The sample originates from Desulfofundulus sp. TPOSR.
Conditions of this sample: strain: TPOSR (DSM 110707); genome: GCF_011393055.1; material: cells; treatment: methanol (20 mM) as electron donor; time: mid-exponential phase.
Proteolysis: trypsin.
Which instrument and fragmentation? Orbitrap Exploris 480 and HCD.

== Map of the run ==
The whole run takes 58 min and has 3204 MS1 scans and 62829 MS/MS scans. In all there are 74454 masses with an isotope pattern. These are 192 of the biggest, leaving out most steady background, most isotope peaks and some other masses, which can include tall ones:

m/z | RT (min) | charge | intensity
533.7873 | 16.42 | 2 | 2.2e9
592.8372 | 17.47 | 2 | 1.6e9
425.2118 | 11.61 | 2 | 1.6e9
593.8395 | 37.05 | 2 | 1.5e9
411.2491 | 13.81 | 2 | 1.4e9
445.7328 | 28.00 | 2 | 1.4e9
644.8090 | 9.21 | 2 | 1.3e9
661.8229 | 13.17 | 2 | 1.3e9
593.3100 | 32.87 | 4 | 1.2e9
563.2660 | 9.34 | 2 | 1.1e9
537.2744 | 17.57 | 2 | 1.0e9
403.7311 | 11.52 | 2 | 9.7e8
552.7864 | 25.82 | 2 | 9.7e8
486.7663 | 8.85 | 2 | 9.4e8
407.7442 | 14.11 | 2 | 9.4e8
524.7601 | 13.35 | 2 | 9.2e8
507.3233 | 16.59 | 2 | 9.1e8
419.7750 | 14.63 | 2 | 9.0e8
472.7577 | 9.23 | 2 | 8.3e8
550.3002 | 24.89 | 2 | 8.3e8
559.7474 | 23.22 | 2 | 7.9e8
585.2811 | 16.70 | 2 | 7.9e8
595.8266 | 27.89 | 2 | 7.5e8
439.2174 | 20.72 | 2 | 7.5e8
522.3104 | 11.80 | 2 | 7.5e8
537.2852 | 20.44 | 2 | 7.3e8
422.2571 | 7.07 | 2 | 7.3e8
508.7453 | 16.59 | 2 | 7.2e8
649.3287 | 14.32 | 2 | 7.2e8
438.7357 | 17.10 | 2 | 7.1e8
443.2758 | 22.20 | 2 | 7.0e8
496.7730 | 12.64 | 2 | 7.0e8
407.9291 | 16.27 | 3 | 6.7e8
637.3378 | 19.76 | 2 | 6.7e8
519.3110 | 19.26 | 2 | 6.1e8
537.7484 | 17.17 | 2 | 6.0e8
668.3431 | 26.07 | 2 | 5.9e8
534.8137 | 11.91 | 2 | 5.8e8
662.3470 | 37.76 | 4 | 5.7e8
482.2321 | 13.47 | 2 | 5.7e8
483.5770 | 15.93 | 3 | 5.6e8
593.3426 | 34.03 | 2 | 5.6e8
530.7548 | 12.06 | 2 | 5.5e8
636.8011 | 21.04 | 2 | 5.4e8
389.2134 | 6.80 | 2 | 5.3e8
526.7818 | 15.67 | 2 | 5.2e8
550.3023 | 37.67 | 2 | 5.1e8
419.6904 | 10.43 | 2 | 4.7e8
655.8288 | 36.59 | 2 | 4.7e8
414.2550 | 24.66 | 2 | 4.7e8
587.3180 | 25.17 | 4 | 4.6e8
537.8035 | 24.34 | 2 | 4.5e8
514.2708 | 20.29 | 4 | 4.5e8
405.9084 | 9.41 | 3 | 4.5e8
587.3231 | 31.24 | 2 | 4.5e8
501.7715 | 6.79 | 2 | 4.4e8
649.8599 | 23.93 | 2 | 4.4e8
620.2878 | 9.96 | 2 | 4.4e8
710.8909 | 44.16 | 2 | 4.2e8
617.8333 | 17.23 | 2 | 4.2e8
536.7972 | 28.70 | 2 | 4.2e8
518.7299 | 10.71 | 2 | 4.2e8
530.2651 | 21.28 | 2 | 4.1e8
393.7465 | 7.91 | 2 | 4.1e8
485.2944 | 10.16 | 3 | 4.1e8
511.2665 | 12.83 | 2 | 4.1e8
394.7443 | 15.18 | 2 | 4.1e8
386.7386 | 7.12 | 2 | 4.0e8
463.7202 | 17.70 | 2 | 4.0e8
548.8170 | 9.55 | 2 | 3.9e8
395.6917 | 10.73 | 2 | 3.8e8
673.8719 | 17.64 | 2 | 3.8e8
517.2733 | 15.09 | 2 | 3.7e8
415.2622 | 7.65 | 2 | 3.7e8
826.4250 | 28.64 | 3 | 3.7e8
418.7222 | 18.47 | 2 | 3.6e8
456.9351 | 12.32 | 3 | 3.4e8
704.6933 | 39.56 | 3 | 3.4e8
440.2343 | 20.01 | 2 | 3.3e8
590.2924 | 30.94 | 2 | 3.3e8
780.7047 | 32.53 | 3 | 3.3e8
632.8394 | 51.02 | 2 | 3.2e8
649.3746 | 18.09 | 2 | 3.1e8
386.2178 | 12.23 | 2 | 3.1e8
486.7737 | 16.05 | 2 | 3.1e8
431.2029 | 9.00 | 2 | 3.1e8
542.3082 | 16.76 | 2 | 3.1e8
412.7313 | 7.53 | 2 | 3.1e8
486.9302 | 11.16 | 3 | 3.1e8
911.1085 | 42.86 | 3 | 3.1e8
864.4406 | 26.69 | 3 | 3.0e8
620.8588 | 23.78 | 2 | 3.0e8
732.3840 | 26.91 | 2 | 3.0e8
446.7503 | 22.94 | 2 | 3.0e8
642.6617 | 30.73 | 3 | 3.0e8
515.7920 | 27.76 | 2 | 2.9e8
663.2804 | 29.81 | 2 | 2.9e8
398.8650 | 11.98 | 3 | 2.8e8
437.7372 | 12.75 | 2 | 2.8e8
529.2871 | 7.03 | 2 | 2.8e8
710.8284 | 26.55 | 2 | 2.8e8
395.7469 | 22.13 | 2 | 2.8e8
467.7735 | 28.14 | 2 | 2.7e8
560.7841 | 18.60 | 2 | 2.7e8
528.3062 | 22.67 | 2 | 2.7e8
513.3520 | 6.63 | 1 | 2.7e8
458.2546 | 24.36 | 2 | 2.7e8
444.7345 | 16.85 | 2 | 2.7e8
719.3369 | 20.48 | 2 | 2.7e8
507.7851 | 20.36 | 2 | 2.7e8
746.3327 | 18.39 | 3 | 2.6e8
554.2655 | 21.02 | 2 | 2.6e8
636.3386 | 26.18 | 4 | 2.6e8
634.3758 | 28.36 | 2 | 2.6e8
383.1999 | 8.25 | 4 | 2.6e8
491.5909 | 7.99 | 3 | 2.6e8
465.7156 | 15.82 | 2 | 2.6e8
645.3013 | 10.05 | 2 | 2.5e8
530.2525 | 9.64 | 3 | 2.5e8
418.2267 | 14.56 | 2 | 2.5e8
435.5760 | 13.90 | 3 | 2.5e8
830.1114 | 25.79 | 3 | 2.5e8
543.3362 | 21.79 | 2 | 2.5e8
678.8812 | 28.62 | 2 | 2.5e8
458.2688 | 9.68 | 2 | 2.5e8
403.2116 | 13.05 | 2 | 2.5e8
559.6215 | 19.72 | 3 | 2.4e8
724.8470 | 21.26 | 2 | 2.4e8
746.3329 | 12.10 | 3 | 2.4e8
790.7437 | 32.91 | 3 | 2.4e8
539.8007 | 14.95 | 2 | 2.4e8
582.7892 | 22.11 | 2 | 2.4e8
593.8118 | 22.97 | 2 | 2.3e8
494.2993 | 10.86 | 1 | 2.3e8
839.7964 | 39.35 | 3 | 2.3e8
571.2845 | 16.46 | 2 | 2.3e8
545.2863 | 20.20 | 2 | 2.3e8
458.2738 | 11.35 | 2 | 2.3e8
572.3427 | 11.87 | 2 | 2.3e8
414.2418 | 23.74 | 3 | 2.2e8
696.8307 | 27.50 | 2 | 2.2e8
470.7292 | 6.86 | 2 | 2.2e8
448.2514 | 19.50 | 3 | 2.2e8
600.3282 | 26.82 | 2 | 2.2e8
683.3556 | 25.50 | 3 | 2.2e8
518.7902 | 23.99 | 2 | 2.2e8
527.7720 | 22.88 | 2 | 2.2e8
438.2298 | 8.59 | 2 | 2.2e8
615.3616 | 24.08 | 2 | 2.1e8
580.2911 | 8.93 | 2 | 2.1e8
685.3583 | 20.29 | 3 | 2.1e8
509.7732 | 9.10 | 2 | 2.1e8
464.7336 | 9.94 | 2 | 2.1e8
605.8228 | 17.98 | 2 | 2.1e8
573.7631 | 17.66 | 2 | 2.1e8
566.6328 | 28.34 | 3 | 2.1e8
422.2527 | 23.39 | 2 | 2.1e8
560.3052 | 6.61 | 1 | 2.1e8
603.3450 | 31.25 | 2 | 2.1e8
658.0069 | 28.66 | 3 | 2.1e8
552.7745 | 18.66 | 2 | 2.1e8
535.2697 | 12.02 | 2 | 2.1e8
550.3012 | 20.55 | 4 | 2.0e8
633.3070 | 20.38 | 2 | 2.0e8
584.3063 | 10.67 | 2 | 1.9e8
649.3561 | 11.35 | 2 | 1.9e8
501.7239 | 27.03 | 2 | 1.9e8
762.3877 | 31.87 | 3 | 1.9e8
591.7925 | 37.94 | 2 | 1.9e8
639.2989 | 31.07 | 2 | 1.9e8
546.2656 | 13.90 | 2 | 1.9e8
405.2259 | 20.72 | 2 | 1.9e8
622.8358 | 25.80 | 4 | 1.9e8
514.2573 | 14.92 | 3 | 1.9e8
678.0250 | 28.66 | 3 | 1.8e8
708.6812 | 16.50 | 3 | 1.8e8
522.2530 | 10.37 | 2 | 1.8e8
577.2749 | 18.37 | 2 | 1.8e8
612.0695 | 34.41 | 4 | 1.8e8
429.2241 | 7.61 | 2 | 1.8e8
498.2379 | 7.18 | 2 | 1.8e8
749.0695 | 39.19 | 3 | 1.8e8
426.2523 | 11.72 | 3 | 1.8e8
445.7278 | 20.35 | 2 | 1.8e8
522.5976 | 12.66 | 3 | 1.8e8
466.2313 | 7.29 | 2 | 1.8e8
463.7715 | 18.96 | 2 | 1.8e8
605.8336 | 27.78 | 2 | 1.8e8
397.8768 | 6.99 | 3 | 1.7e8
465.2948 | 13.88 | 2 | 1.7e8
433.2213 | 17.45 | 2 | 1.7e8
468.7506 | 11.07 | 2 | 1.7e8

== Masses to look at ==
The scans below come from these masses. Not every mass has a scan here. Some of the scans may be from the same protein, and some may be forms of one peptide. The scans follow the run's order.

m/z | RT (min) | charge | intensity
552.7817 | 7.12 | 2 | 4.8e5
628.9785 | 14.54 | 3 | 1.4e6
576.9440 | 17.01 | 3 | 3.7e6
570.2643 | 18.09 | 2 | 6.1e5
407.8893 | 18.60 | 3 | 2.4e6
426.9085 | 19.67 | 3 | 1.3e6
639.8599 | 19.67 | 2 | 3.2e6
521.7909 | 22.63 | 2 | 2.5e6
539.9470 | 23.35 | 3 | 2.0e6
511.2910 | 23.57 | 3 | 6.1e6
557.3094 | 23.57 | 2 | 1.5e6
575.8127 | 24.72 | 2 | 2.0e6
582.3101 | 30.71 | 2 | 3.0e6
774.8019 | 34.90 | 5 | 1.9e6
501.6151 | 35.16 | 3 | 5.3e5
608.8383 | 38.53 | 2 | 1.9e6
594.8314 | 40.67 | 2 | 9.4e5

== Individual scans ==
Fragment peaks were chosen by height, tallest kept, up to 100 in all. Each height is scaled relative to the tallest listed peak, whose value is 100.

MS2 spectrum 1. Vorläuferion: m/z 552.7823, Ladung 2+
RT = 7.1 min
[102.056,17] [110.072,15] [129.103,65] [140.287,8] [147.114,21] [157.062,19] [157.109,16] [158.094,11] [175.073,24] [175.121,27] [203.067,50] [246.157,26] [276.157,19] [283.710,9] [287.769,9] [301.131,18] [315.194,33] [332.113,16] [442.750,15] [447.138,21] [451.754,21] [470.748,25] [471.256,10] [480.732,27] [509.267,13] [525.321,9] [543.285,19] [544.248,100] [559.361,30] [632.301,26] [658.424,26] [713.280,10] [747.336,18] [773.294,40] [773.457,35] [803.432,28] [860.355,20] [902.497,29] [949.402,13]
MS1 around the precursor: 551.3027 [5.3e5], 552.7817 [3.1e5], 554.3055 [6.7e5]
Interpreted peaks:
102.056,immonium E
129.103,y1-H2O
147.114,y1
175.073,a2
203.067,b2
332.113,b3
442.750,y8-H2O++
447.138,b4
451.754,y8++
509.267,y9++
559.361,y5
658.424,y6
713.280,b7-H2O
773.457,y7
902.497,y8
Proposed sequence: SDEDVNAKVK
Confidence: confident
From: Triosephosphate isomerase (tpiA, A0A1M6C4Q7, Desulfofundulus thermosubterraneus)

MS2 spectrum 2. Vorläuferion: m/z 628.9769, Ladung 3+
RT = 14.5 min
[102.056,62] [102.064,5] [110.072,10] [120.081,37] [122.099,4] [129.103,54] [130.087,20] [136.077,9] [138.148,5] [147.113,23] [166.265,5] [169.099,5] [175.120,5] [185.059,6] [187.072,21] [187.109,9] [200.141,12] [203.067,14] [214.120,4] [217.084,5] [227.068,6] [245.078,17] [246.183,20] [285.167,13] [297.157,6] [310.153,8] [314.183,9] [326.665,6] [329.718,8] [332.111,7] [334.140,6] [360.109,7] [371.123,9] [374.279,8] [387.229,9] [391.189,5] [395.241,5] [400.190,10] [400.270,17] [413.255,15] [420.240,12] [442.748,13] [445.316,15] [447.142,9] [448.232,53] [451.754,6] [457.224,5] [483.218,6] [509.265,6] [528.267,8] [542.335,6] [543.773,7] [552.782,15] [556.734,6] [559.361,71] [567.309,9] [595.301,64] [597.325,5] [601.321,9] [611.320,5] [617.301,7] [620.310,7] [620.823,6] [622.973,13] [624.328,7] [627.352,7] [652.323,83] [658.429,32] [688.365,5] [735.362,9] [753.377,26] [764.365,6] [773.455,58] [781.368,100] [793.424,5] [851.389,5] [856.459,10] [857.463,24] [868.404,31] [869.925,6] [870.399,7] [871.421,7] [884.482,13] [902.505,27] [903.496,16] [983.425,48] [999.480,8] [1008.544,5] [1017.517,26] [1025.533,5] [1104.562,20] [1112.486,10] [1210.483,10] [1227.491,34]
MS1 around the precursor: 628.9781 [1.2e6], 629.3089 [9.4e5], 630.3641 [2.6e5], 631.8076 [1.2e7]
Relative to scan 1, this peptide measures about 780.36 Da heavier. Shared peaks include that scan's y1, y5, y6, y7, y8, y8++ and y9++. Shifted by that mass: that scan's b2 to 983.425 (b8 here), b3 to 1112.486 (b9 here), b4 to 1227.491 (b10 here).
Interpreted peaks:
102.056,immonium E
120.081,immonium F
129.103,y1-H2O
130.087,y1-NH3
136.077,immonium Y
147.113,y1
185.059,internal SD-H2O
187.072,internal GE
200.141,internal AK
203.067,internal SD
214.120,internal VN
217.084,internal ES
227.068,internal DE-H2O
245.078,internal DE
246.183,y2
285.167,b2
314.183,internal NAK
326.665,b5++
329.718,y6++
332.111,internal ESD
334.140,internal FGE
374.279,y3
387.229,y7++
391.189,b6++
413.255,internal VNAK
420.240,a3
442.748,y8-H2O++
445.316,y4
448.232,b3
451.754,y8++
483.218,b8-H2O++
509.265,y9++
542.335,y5-NH3
543.773,y10-H2O++
552.782,y10++
556.734,b9++
559.361,y5
567.309,a4
595.301,b4
617.301,y11++
622.973,p-H2O+++
624.328,a5
652.323,b5
658.429,y6
773.455,y7
781.368,b6
868.404,b7
884.482,y8-H2O
902.505,y8
983.425,b8
1017.517,y9
1104.562,y10
1112.486,b9
1210.483,b10-NH3
1227.491,b10
Proposed sequence: RQYFGESDEDVNAKVK
Confidence: confident
From: Triosephosphate isomerase (tpiA, A0A1M6C4Q7, Desulfofundulus thermosubterraneus)

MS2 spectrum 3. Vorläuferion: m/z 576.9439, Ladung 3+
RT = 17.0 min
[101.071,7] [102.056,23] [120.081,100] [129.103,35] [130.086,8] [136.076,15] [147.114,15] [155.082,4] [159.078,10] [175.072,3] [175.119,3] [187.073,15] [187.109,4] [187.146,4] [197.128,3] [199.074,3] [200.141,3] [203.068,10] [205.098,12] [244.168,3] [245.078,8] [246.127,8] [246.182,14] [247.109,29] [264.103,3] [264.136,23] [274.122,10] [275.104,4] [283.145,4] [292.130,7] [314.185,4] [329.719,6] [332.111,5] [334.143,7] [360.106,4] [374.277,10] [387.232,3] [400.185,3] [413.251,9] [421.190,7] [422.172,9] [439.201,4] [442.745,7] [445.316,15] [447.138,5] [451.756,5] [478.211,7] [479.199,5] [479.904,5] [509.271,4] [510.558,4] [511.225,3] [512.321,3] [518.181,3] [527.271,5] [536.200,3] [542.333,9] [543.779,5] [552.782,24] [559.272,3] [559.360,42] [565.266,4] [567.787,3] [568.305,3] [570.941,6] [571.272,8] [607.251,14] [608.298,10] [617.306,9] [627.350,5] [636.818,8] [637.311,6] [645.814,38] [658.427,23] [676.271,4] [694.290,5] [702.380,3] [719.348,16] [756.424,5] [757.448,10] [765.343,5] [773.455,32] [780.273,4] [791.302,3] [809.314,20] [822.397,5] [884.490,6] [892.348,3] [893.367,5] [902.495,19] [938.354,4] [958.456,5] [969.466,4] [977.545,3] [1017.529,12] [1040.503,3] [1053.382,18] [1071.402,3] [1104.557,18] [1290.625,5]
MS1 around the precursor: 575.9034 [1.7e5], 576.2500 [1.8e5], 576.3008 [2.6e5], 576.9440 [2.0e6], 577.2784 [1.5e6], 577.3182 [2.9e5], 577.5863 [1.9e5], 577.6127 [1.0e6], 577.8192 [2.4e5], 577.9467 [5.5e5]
Against scan 2, this peptide measures about 156.10 Da lighter. Shared peaks include that scan's y7++, y8, y8++, y9, y9++, y10, y10++ and y11++. Shifted by that mass: scan 2's b3 to 292.130 (b2 here), b4 to 439.201 (b3 here), b10 to 1071.402 (b9 here).
Interpreted peaks:
101.071,a1
102.056,immonium E
120.081,immonium F
129.103,y1-H2O
130.086,y1-NH3
136.076,immonium Y
147.114,y1
159.078,internal GE-CO
175.072,internal SD-CO
187.073,internal GE
200.141,internal AK
203.068,internal SD
205.098,internal FG
245.078,internal DE
246.182,y2
264.136,a2
274.122,b2-H2O
275.104,b2-NH3
292.130,b2
314.185,internal NAK
329.719,y6++
332.111,internal ESD
334.143,internal FGE
360.106,internal DED
374.277,y3
387.232,y7++
400.185,internal DVNA
413.251,internal VNAK
421.190,b3-H2O
422.172,b3-NH3
439.201,b3
442.745,y8-H2O++
445.316,y4
447.138,internal SDED
451.756,y8++
478.211,b4-H2O
479.199,b4-NH3
479.904,y13+++
509.271,y9++
542.333,y5-NH3
543.779,y10-H2O++
552.782,y10++
559.360,y5
570.941,p-H2O+++
571.272,p-NH3+++
607.251,b5-H2O
608.298,y11-H2O++
617.306,y11++
636.818,y12-H2O++
637.311,y12-NH3++
645.814,y12++
658.427,y6
694.290,b6-H2O
719.348,y13++
756.424,y7-NH3
773.455,y7
809.314,b7-H2O
884.490,y8-H2O
902.495,y8
938.354,b8-H2O
1017.529,y9
1053.382,b9-H2O
1071.402,b9
1104.557,y10
1290.625,y12
Proposed sequence: QYFGESDEDVNAKVK
Confidence: confident
From: Triosephosphate isomerase (tpiA, A0A1M6C4Q7, Desulfofundulus thermosubterraneus)

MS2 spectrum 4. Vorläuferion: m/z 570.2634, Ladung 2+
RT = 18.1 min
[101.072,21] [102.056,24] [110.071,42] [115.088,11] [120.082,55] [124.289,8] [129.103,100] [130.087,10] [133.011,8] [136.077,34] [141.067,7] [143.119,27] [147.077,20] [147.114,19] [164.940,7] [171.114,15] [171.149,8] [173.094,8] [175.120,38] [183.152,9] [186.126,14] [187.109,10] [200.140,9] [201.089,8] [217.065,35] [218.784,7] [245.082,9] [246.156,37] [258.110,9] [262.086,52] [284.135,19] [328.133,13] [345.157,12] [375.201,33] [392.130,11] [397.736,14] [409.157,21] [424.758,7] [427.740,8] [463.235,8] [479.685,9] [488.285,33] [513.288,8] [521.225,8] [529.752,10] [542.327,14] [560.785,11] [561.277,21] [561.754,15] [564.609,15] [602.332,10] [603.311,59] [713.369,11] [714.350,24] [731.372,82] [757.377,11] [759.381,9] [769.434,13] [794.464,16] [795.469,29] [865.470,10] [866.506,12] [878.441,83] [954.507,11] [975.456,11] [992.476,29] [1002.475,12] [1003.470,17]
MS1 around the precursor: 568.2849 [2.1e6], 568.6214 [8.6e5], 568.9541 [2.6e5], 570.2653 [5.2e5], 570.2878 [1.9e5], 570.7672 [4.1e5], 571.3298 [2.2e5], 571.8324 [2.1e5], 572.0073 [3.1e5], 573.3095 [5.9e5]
Interpreted peaks:
101.072,immonium Q
102.056,immonium E
120.082,immonium F
173.094,internal EA-CO
175.120,y1
201.089,internal EA
246.156,y2
262.086,b2
345.157,b3-CH4SO
375.201,y3
392.130,b3-NH3
409.157,b3
488.285,y4
561.754,p-NH3++
603.311,y5
714.350,y6-NH3
731.372,y6
878.441,y7
975.456,y8-NH3
992.476,y8
Proposed sequence: M[Oxidation]NFQDIEAR
Confidence: confident
From: Uncharacterized protein (SAMN02745219_02629, A0A1M6JJZ0, Desulfofundulus thermosubterraneus)

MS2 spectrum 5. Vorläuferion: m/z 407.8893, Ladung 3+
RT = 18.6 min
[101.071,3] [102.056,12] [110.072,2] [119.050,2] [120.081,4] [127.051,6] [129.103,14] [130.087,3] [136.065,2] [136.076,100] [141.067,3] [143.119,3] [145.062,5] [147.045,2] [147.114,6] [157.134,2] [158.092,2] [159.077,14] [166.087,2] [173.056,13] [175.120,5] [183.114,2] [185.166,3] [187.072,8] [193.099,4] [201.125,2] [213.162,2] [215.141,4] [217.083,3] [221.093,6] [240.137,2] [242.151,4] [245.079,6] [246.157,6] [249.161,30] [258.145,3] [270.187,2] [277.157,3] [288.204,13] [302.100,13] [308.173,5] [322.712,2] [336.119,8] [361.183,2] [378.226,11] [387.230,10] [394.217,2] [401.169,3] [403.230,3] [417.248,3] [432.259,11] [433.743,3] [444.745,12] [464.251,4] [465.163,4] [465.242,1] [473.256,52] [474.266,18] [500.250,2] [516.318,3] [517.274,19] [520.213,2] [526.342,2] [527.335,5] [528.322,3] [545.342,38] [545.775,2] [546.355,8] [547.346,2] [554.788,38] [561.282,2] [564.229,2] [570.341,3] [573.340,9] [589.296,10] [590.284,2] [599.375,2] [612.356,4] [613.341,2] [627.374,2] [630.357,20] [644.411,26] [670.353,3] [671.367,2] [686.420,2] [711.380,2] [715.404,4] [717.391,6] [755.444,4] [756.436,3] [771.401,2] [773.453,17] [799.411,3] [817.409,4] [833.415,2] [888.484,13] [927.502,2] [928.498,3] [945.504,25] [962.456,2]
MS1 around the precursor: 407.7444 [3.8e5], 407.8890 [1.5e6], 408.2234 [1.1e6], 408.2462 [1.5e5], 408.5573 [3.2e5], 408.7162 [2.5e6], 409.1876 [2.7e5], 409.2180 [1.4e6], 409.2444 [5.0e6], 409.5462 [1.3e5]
Interpreted peaks:
102.056,immonium E
129.103,y1-H2O
130.087,y1-NH3
136.076,immonium Y
145.062,internal GD-CO
147.114,y1
173.056,internal GD
185.166,internal VL-CO
193.099,internal YG-CO
213.162,internal VL
217.083,internal DE-CO
221.093,internal YG
245.079,internal DE
249.161,a2
258.145,y2-H2O
277.157,b2
302.100,internal GDE
322.712,y5++
336.119,internal YGD
378.226,y6-H2O++
387.230,y6++
401.169,internal GDEV
432.259,y3
444.745,y7++
464.251,y8-H2O++
465.163,internal YGDE
465.242,b8-NH3++
473.256,y8++
527.335,y4-H2O
528.322,y4-NH3
545.342,y4
554.788,y9++
644.411,y5
755.444,y6-H2O
773.453,y6
888.484,y7
927.502,y8-H2O
928.498,b8-H2O
945.504,y8
Proposed sequence: LYGDEVLREK
Confidence: confident
From: Peptide deformylase (def, A0A1M6BPS5, Desulfofundulus thermosubterraneus)

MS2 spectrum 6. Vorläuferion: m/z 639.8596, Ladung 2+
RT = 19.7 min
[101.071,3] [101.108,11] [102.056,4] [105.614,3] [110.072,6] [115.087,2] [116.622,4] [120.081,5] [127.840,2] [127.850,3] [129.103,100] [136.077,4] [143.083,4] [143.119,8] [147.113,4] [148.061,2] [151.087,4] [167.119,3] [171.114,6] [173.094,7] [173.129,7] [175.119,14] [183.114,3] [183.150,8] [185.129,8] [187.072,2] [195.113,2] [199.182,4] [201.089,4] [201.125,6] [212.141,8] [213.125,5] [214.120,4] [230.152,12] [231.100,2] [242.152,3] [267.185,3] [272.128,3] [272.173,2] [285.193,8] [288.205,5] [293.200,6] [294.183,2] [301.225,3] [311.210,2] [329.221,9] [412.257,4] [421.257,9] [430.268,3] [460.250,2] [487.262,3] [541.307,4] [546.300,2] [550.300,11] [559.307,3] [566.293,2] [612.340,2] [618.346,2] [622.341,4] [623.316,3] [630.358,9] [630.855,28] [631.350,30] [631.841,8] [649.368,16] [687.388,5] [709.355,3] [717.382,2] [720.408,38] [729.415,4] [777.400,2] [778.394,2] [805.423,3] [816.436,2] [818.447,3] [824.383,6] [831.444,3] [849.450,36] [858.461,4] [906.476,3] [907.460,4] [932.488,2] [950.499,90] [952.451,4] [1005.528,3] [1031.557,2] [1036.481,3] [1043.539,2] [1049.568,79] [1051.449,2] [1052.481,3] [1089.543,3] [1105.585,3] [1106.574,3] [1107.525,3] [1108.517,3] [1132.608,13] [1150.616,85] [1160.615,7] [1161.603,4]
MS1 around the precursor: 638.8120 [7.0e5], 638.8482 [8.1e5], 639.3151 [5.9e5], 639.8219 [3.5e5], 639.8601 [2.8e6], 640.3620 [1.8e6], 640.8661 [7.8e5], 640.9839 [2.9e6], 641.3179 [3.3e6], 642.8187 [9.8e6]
Interpreted peaks:
101.108,a1
102.056,immonium E
120.081,immonium F
143.119,internal AV-CO
171.114,internal AV
173.094,internal EA-CO
173.129,internal TV-CO
175.119,y1
183.114,internal TV-H2O
201.089,internal EA
201.125,internal TV
212.141,b2-H2O
213.125,b2-NH3
230.152,b2
231.100,internal TE
301.225,a3
311.210,b3-H2O
329.221,b3
412.257,b4-H2O
421.257,y3
430.268,b4
550.300,y4
559.307,b5
612.340,b6-H2O
630.855,p-H2O++
631.350,p-NH3++
649.368,y5
720.408,y6
729.415,b7
831.444,y7-H2O
849.450,y7
858.461,b8
932.488,y8-H2O
950.499,y8
1005.528,b9
1031.557,y9-H2O
1049.568,y9
1132.608,y10-H2O
1150.616,y10
Proposed sequence: KTVTEAVEFVR
Confidence: confident
From: Triosephosphate isomerase (tpiA, A0A1M6C4Q7, Desulfofundulus thermosubterraneus)

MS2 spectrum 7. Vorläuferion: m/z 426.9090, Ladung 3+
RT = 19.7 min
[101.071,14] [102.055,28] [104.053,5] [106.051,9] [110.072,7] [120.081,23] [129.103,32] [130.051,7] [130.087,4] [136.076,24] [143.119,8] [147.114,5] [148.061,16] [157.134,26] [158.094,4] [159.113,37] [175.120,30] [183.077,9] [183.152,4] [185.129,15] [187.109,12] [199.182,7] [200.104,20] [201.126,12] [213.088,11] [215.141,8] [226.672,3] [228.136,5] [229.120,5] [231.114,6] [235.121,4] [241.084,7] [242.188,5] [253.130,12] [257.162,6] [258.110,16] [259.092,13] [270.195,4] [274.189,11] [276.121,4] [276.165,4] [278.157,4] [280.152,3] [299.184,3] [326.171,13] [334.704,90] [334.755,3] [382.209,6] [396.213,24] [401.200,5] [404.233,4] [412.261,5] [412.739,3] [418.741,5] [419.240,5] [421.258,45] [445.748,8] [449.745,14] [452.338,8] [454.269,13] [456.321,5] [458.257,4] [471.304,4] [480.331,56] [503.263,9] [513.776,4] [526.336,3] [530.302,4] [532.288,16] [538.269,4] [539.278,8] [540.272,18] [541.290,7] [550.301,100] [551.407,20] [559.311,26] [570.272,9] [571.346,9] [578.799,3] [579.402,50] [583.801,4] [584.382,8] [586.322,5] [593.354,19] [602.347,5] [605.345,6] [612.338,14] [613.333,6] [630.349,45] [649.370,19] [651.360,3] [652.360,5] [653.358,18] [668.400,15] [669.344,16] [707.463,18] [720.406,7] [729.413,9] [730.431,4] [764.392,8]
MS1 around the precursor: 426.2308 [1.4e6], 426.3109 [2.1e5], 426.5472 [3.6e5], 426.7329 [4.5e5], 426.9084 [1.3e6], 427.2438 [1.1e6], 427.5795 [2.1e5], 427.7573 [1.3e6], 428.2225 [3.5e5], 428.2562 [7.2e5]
The same neutral mass as scan 6, at another charge and at about the same time. Recurring here: that scan's b5, b7, y1, y3, y4, y5 and y6.
Interpreted peaks:
102.055,immonium E
120.081,immonium F
158.094,y1-NH3
175.120,y1
257.162,y2-NH3
274.189,y2
404.233,y3-NH3
412.261,b4-H2O
421.258,y3
503.263,b9++
532.288,y4-H2O
550.301,y4
559.311,b5
612.338,b6-H2O
630.349,b6
649.370,y5
720.406,y6
729.413,b7
Proposed sequence: KTVTEAVEFVR
Confidence: confident
From: Triosephosphate isomerase (tpiA, A0A1M6C4Q7, Desulfofundulus thermosubterraneus)

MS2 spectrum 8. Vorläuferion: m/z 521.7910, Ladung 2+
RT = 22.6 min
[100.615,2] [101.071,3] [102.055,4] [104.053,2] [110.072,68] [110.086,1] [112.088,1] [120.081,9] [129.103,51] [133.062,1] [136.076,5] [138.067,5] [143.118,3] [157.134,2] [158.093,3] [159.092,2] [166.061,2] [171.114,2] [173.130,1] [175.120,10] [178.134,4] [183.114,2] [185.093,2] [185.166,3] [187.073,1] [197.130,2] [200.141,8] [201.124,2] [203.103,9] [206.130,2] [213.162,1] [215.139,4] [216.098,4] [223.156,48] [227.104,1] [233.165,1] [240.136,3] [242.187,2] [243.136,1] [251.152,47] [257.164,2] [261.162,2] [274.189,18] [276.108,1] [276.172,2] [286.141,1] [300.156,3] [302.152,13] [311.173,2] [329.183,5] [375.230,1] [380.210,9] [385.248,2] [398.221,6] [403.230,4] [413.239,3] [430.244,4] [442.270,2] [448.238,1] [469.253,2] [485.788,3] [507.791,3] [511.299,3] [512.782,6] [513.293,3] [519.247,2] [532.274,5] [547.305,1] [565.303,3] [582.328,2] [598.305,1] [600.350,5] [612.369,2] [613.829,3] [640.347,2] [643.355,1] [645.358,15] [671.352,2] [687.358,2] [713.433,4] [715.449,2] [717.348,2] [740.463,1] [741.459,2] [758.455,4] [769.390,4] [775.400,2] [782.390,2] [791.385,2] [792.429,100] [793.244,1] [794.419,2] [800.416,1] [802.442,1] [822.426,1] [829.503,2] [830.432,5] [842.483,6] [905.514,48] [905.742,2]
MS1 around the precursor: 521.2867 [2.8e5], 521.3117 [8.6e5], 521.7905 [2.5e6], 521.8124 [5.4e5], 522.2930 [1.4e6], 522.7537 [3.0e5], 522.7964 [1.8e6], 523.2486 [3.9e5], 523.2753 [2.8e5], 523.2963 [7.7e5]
Interpreted peaks:
102.055,immonium E
110.072,immonium H
112.088,immonium R-NH3
120.081,immonium F
158.093,y1-NH3
175.120,y1
215.139,internal LE-CO
223.156,a2
233.165,internal LF-CO
243.136,internal LE
251.152,b2
257.164,y2-NH3
261.162,internal LF
274.189,y2
380.210,b3-H2O
398.221,b3
403.230,y3
512.782,p-H2O++
519.247,internal FLEE
532.274,y4
640.347,b5
645.358,y5
769.390,b6
775.400,y6-NH3
792.429,y6
905.514,y7
Proposed sequence: HLFLEEVR
Confidence: confident
From: Uncharacterized protein (SAMN02745219_02629, A0A1M6JJZ0, Desulfofundulus thermosubterraneus)

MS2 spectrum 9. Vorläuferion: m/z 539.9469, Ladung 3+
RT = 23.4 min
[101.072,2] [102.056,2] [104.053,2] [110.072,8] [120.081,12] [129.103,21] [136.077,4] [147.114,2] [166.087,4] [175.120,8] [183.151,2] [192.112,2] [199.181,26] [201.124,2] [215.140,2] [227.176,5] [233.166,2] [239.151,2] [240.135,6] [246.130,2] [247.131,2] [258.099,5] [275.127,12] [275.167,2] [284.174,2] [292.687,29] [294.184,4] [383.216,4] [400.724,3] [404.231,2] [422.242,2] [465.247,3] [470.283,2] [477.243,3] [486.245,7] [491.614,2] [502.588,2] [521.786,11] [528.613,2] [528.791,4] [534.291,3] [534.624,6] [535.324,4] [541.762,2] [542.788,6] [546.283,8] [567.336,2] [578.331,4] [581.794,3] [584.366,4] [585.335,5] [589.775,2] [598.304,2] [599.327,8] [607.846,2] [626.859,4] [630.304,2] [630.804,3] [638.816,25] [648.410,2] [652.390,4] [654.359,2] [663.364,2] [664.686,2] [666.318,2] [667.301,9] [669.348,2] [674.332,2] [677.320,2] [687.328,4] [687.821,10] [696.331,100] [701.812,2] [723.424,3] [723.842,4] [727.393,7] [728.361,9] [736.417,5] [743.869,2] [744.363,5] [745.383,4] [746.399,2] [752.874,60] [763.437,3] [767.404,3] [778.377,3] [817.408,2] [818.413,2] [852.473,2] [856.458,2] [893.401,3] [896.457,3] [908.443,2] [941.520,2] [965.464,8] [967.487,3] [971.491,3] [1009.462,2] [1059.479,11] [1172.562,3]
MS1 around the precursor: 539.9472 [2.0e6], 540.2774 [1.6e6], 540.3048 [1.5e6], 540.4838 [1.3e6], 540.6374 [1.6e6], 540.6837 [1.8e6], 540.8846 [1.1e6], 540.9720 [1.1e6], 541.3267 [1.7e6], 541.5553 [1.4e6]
Interpreted peaks:
104.053,immonium M
110.072,immonium H
136.077,immonium Y
175.120,y1
192.112,y3++
199.181,a2
227.176,b2
383.216,y3
546.283,y4
581.794,y9++
630.304,y10-NH3++
630.804,y10-NH3++ isotope
638.816,y10++
677.320,y5
687.328,y11-H2O++
687.821,y11-NH3++
696.331,y11++
743.869,y12-H2O++
744.363,y12-NH3++
752.874,y12++
778.377,y6
893.401,y7
941.520,b8
Proposed sequence: LLDNLRDTMYHAR
Confidence: confident
From: Peptide deformylase (def, A0A1M6BPS5, Desulfofundulus thermosubterraneus)

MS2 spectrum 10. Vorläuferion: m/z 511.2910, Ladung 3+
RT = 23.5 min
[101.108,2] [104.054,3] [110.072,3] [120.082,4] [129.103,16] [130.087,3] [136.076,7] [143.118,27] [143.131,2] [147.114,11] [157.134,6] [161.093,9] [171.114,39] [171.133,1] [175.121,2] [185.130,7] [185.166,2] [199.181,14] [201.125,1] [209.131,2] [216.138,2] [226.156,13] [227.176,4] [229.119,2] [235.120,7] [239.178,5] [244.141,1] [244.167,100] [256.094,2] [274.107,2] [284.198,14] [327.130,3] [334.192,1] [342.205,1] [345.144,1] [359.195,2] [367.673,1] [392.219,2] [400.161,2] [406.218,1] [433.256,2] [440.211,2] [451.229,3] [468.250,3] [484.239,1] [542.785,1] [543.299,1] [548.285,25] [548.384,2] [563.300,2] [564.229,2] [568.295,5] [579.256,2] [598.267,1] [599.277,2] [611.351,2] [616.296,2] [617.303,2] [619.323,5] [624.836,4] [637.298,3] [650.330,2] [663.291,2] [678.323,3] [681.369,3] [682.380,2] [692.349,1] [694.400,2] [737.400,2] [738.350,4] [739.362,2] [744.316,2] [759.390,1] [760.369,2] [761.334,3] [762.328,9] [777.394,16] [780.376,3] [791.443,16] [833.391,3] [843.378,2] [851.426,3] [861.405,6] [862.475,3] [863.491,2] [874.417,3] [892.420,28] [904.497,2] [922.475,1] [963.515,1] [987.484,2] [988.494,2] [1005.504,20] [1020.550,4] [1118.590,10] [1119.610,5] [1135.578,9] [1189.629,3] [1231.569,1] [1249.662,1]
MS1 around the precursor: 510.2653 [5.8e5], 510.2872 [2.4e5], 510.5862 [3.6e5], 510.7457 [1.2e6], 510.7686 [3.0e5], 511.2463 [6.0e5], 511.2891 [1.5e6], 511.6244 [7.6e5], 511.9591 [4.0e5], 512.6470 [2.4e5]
Interpreted peaks:
101.108,immonium K
110.072,immonium H
129.103,y1-H2O
130.087,y1-NH3
143.118,a2
147.114,y1
157.134,internal AL-CO
171.114,b2
185.130,internal AL
199.181,internal LL-CO
201.125,internal LD-CO
226.156,y2-H2O
227.176,internal LL
229.119,internal LD
235.120,internal PH
244.167,y2
284.198,b3
334.192,internal PHV
342.205,internal LLD
345.144,internal DGTA
359.195,y3
433.256,internal PHVV
451.229,internal HVVD
548.285,internal PHVVD
568.295,y11++
624.836,y12++
791.443,y7
862.475,y8
1020.550,y10
1135.578,y11
Proposed sequence: VALLDGTAPHVVDPK
Confidence: confident
From: Uncharacterized protein (SAMN02745219_02629, A0A1M6JJZ0, Desulfofundulus thermosubterraneus)

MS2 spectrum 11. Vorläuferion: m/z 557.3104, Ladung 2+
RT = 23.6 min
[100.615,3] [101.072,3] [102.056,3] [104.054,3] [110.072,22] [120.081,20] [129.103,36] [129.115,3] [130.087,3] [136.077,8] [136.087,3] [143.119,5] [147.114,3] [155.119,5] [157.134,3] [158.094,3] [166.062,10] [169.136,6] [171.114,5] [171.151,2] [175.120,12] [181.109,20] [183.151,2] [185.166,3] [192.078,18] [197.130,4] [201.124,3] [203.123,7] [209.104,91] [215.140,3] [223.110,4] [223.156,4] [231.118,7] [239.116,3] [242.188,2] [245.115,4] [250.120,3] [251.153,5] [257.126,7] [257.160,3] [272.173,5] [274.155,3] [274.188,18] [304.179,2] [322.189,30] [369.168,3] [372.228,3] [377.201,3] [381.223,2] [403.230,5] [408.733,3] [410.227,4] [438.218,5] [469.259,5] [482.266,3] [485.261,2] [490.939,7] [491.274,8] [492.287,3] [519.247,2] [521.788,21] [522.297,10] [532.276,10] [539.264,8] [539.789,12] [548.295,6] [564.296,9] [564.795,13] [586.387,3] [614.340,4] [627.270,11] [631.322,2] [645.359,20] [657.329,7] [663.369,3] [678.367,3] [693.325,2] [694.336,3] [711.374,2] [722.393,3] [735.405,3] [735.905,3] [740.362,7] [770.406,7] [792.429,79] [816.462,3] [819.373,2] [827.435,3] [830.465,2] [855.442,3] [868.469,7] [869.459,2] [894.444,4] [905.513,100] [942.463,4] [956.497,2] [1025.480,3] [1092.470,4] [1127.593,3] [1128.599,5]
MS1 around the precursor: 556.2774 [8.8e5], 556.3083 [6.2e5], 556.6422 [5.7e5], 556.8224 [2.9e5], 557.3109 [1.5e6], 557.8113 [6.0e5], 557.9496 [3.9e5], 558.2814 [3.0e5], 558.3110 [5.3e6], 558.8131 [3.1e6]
Compared with scan 8, the neutral mass is about 71.04 Da heavier. Recurring here: that scan's y1, y2, y3, y4, y5, y6 and y7. Shifted by that mass: that scan's b2 to 322.189 (b3 here), b3 to 469.259 (b4 here).
Interpreted peaks:
102.056,immonium E
110.072,immonium H
120.081,immonium F
129.115,immonium R
158.094,y1-NH3
175.120,y1
181.109,a2
209.104,b2
223.156,internal HL-CO
251.153,internal HL
257.160,y2-NH3
274.188,y2
304.179,b3-H2O
322.189,b3
403.230,y3
469.259,b4
519.247,internal FLEE
521.788,y8++
532.276,y4
645.359,y5
792.429,y6
905.513,y7
Proposed sequence: AHLFLEEVR
Confidence: confident
From: Uncharacterized protein (SAMN02745219_02629, A0A1M6JJZ0, Desulfofundulus thermosubterraneus)

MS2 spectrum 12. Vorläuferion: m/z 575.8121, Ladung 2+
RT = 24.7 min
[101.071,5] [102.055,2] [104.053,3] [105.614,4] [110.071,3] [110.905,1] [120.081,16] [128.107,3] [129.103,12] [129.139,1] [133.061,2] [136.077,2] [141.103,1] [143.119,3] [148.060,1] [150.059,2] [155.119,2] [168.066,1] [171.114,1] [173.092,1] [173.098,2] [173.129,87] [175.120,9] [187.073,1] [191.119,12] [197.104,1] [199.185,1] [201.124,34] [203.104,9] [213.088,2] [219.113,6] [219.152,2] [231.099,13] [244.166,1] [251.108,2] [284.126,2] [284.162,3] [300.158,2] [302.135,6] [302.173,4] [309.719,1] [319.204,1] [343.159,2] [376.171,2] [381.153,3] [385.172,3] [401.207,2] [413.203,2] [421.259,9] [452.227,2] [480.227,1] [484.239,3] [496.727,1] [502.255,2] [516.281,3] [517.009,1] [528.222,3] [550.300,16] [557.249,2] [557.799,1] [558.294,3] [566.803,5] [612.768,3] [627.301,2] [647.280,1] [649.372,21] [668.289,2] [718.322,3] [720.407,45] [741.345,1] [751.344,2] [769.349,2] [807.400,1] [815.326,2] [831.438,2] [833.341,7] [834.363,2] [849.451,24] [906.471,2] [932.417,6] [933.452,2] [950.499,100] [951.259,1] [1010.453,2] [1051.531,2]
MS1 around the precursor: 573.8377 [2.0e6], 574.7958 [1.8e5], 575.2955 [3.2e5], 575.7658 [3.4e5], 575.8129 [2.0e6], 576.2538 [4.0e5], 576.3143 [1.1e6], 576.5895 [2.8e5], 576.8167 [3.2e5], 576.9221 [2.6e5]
Relative to scan 6, the neutral mass is about 128.10 Da lighter. Shared peaks include scan 6's y1, y3, y4, y5, y6, y7 and y8. Shifted by that mass: scan 6's b3 to 201.124 (b2 here), b4 to 302.173 (b3 here).
Interpreted peaks:
102.055,immonium E
120.081,immonium F
143.119,internal AV-CO
171.114,internal AV
173.129,a2
175.120,y1
201.124,b2
203.104,internal TE-CO
213.088,internal TE-H2O
231.099,internal TE
284.126,internal TEA-H2O
284.162,b3-H2O
300.158,internal EAV
302.135,internal TEA
302.173,b3
401.207,internal VTEA
413.203,b4-H2O
421.259,y3
484.239,b5-H2O
502.255,b5
516.281,y9-H2O++
550.300,y4
566.803,p-H2O++
649.372,y5
720.407,y6
831.438,y7-H2O
849.451,y7
950.499,y8
Proposed sequence: TVTEAVEFVR
Confidence: confident
From: Triosephosphate isomerase (tpiA, A0A1M6C4Q7, Desulfofundulus thermosubterraneus)

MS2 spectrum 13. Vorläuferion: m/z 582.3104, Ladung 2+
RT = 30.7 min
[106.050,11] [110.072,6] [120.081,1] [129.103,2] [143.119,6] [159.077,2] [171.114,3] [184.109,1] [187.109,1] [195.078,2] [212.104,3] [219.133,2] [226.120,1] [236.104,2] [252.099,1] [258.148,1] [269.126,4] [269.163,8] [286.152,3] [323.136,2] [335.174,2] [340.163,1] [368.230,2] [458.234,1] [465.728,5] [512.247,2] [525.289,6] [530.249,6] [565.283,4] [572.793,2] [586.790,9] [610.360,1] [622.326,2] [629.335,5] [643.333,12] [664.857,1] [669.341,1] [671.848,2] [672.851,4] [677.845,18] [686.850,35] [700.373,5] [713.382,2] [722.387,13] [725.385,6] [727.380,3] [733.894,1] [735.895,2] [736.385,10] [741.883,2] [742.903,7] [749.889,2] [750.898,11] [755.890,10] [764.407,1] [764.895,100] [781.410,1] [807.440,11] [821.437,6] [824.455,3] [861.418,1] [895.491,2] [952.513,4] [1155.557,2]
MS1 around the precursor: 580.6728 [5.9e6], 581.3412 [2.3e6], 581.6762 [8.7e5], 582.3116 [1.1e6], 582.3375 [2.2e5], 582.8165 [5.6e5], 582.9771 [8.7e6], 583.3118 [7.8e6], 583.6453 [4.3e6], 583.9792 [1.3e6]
Interpreted peaks:
110.072,immonium H
184.109,a2
195.078,b2-NH3
212.104,b2
252.099,b3-NH3
269.126,b3
269.163,y2
323.136,b4-NH3
340.163,b4
368.230,y3
525.289,y10++
610.360,y5
725.385,y6
824.455,y7
895.491,y8
952.513,y9
Proposed sequence: NPGAVDEIVHL
Confidence: probable
From: Uncharacterized protein (SAMN02745219_02629, A0A1M6JJZ0, Desulfofundulus thermosubterraneus)

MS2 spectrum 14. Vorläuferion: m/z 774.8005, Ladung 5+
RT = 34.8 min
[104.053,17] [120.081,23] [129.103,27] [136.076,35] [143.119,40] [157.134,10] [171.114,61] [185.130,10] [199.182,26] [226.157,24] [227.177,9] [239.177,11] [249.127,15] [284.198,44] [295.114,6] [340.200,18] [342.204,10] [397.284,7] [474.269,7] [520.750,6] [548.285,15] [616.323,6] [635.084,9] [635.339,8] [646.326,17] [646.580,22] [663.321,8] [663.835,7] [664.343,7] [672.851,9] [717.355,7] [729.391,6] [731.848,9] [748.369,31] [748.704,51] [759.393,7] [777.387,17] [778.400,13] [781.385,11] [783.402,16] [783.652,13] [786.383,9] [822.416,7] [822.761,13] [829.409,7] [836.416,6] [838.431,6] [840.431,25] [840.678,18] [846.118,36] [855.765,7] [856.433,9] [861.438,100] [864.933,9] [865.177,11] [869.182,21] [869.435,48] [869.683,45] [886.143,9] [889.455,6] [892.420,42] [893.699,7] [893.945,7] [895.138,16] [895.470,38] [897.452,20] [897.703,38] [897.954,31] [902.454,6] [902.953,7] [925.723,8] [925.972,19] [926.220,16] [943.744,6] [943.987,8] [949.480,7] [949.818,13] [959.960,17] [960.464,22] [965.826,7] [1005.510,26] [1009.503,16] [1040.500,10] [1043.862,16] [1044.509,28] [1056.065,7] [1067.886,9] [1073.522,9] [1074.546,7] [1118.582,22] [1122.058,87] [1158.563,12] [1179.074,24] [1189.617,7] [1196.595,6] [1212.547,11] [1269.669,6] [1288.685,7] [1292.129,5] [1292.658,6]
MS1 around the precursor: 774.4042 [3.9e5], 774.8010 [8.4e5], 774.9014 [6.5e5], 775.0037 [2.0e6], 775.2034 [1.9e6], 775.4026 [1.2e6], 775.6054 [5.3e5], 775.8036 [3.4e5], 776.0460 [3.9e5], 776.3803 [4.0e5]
Interpreted peaks:
143.119,a2
171.114,b2
284.198,b3
340.200,internal PKN
342.204,internal LLD
397.284,b4
474.269,y4
520.750,y8++
548.285,internal PHVVD
663.321,y11++
717.355,y6
731.848,y12++
748.369,y20+++
748.704,y20+++ isotope
781.385,y13++
786.383,y21+++
829.409,y14-NH3++
861.438,y23+++
893.945,y15-NH3++
902.454,y15++
902.953,y15++ isotope
959.960,y16++
960.464,y16++ isotope
965.826,y26+++
1009.503,y17++
1040.500,y8
1043.862,y28+++
1073.522,y19++
1122.058,y20++
1158.563,y32+++
1179.074,y21++
1212.547,y10
1288.685,b13
Proposed sequence: VALLDGTAPHVVDPKNPGAVDEIVHLGDHWNEEGLR
Confidence: confident
From: Uncharacterized protein (SAMN02745219_02629, A0A1M6JJZ0, Desulfofundulus thermosubterraneus)

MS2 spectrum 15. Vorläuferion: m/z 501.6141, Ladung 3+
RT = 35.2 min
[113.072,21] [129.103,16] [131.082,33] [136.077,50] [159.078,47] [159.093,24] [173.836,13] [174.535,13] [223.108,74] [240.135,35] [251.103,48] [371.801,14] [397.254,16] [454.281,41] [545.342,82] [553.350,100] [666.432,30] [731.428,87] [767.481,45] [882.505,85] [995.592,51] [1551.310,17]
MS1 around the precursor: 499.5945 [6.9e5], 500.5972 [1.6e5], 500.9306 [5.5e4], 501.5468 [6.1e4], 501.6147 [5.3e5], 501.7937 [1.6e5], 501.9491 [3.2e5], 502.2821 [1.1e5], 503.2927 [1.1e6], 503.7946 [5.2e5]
Interpreted peaks:
129.103,y1-H2O
131.082,a2
136.077,immonium Y
159.078,b2
223.108,internal SY-CO
240.135,b3-H2O
251.103,internal SY
397.254,y3
454.281,y4
553.350,y5
666.432,y6
767.481,y7
882.505,y8
995.592,y9
Proposed sequence: GTVSYLDTIVGHLK
Confidence: confident
From: Uncharacterized protein (SAMN02745219_02629, A0A1M6JJZ0, Desulfofundulus thermosubterraneus)

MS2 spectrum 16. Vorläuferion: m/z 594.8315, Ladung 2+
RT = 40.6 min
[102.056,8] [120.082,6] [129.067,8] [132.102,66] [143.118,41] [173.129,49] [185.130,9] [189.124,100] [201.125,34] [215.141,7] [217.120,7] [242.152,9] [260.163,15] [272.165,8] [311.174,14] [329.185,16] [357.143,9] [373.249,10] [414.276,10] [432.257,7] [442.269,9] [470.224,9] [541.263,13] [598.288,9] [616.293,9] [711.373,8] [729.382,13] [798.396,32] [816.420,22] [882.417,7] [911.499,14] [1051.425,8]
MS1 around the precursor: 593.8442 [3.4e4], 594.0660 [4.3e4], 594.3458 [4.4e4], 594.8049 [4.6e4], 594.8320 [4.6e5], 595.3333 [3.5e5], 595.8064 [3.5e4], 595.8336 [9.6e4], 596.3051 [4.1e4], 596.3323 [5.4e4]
Interpreted peaks:
102.056,immonium E
129.067,internal AG
132.102,y1
173.129,a2
185.130,internal LA
189.124,y2
201.125,b2
242.152,y3-H2O
260.163,y3
272.165,b3
311.174,b4-H2O
329.185,b4
373.249,y4
414.276,a5
442.269,b5
729.382,y8-H2O
798.396,b9-H2O
816.420,b9
911.499,b10-H2O
Proposed sequence: SLAGLSSAELAGL
Confidence: confident
From: Triosephosphate isomerase (tpiA, A0A1M6C4Q7, Desulfofundulus thermosubterraneus)

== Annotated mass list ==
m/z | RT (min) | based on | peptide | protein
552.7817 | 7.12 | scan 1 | SDEDVNAKVK | tpiA
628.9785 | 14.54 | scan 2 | RQYFGESDEDVNAKVK | tpiA
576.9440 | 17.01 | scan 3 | QYFGESDEDVNAKVK | tpiA
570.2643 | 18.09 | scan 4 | M[Oxidation]NFQDIEAR | Uncharacterized protein (A0A1M6JJZ0)
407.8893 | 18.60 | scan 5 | LYGDEVLREK | def
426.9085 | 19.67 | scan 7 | KTVTEAVEFVR | tpiA
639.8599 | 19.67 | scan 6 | KTVTEAVEFVR | tpiA
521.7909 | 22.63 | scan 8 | HLFLEEVR | Uncharacterized protein (A0A1M6JJZ0)
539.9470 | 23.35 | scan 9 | LLDNLRDTMYHAR | def
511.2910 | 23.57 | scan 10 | VALLDGTAPHVVDPK | Uncharacterized protein (A0A1M6JJZ0)
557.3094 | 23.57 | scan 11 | AHLFLEEVR | Uncharacterized protein (A0A1M6JJZ0)
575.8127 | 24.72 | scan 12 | TVTEAVEFVR | tpiA
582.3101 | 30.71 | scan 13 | NPGAVDEIVHL | Uncharacterized protein (A0A1M6JJZ0)
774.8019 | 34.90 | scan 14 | VALLDGTAPHVVDPKNPGAVDEIVHLGDHWNEEGLR | Uncharacterized protein (A0A1M6JJZ0)
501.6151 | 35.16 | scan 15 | GTVSYLDTIVGHLK | Uncharacterized protein (A0A1M6JJZ0)
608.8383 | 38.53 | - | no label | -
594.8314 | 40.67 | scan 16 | SLAGLSSAELAGL | tpiA

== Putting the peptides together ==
- Scans 1, 2, 3, 6, 7, 12 and 16: 6 peptides of Triosephosphate isomerase (tpiA, A0A1M6C4Q7, Desulfofundulus thermosubterraneus). These scans cover residues 14-24, 99-114 and 150-162 of its 253 residues.
- Scans 4, 8, 10, 11, 13, 14 and 15: 7 peptides of Uncharacterized protein (SAMN02745219_02629, A0A1M6JJZ0, Desulfofundulus thermosubterraneus). These scans cover residues 85-120, 147-155, 205-218 and 345-353 of its 371 residues.
- Scans 5 and 9: 2 peptides of Peptide deformylase (def, A0A1M6BPS5, Desulfofundulus thermosubterraneus). These scans cover residues 8-17 and 31-43 of its 154 residues.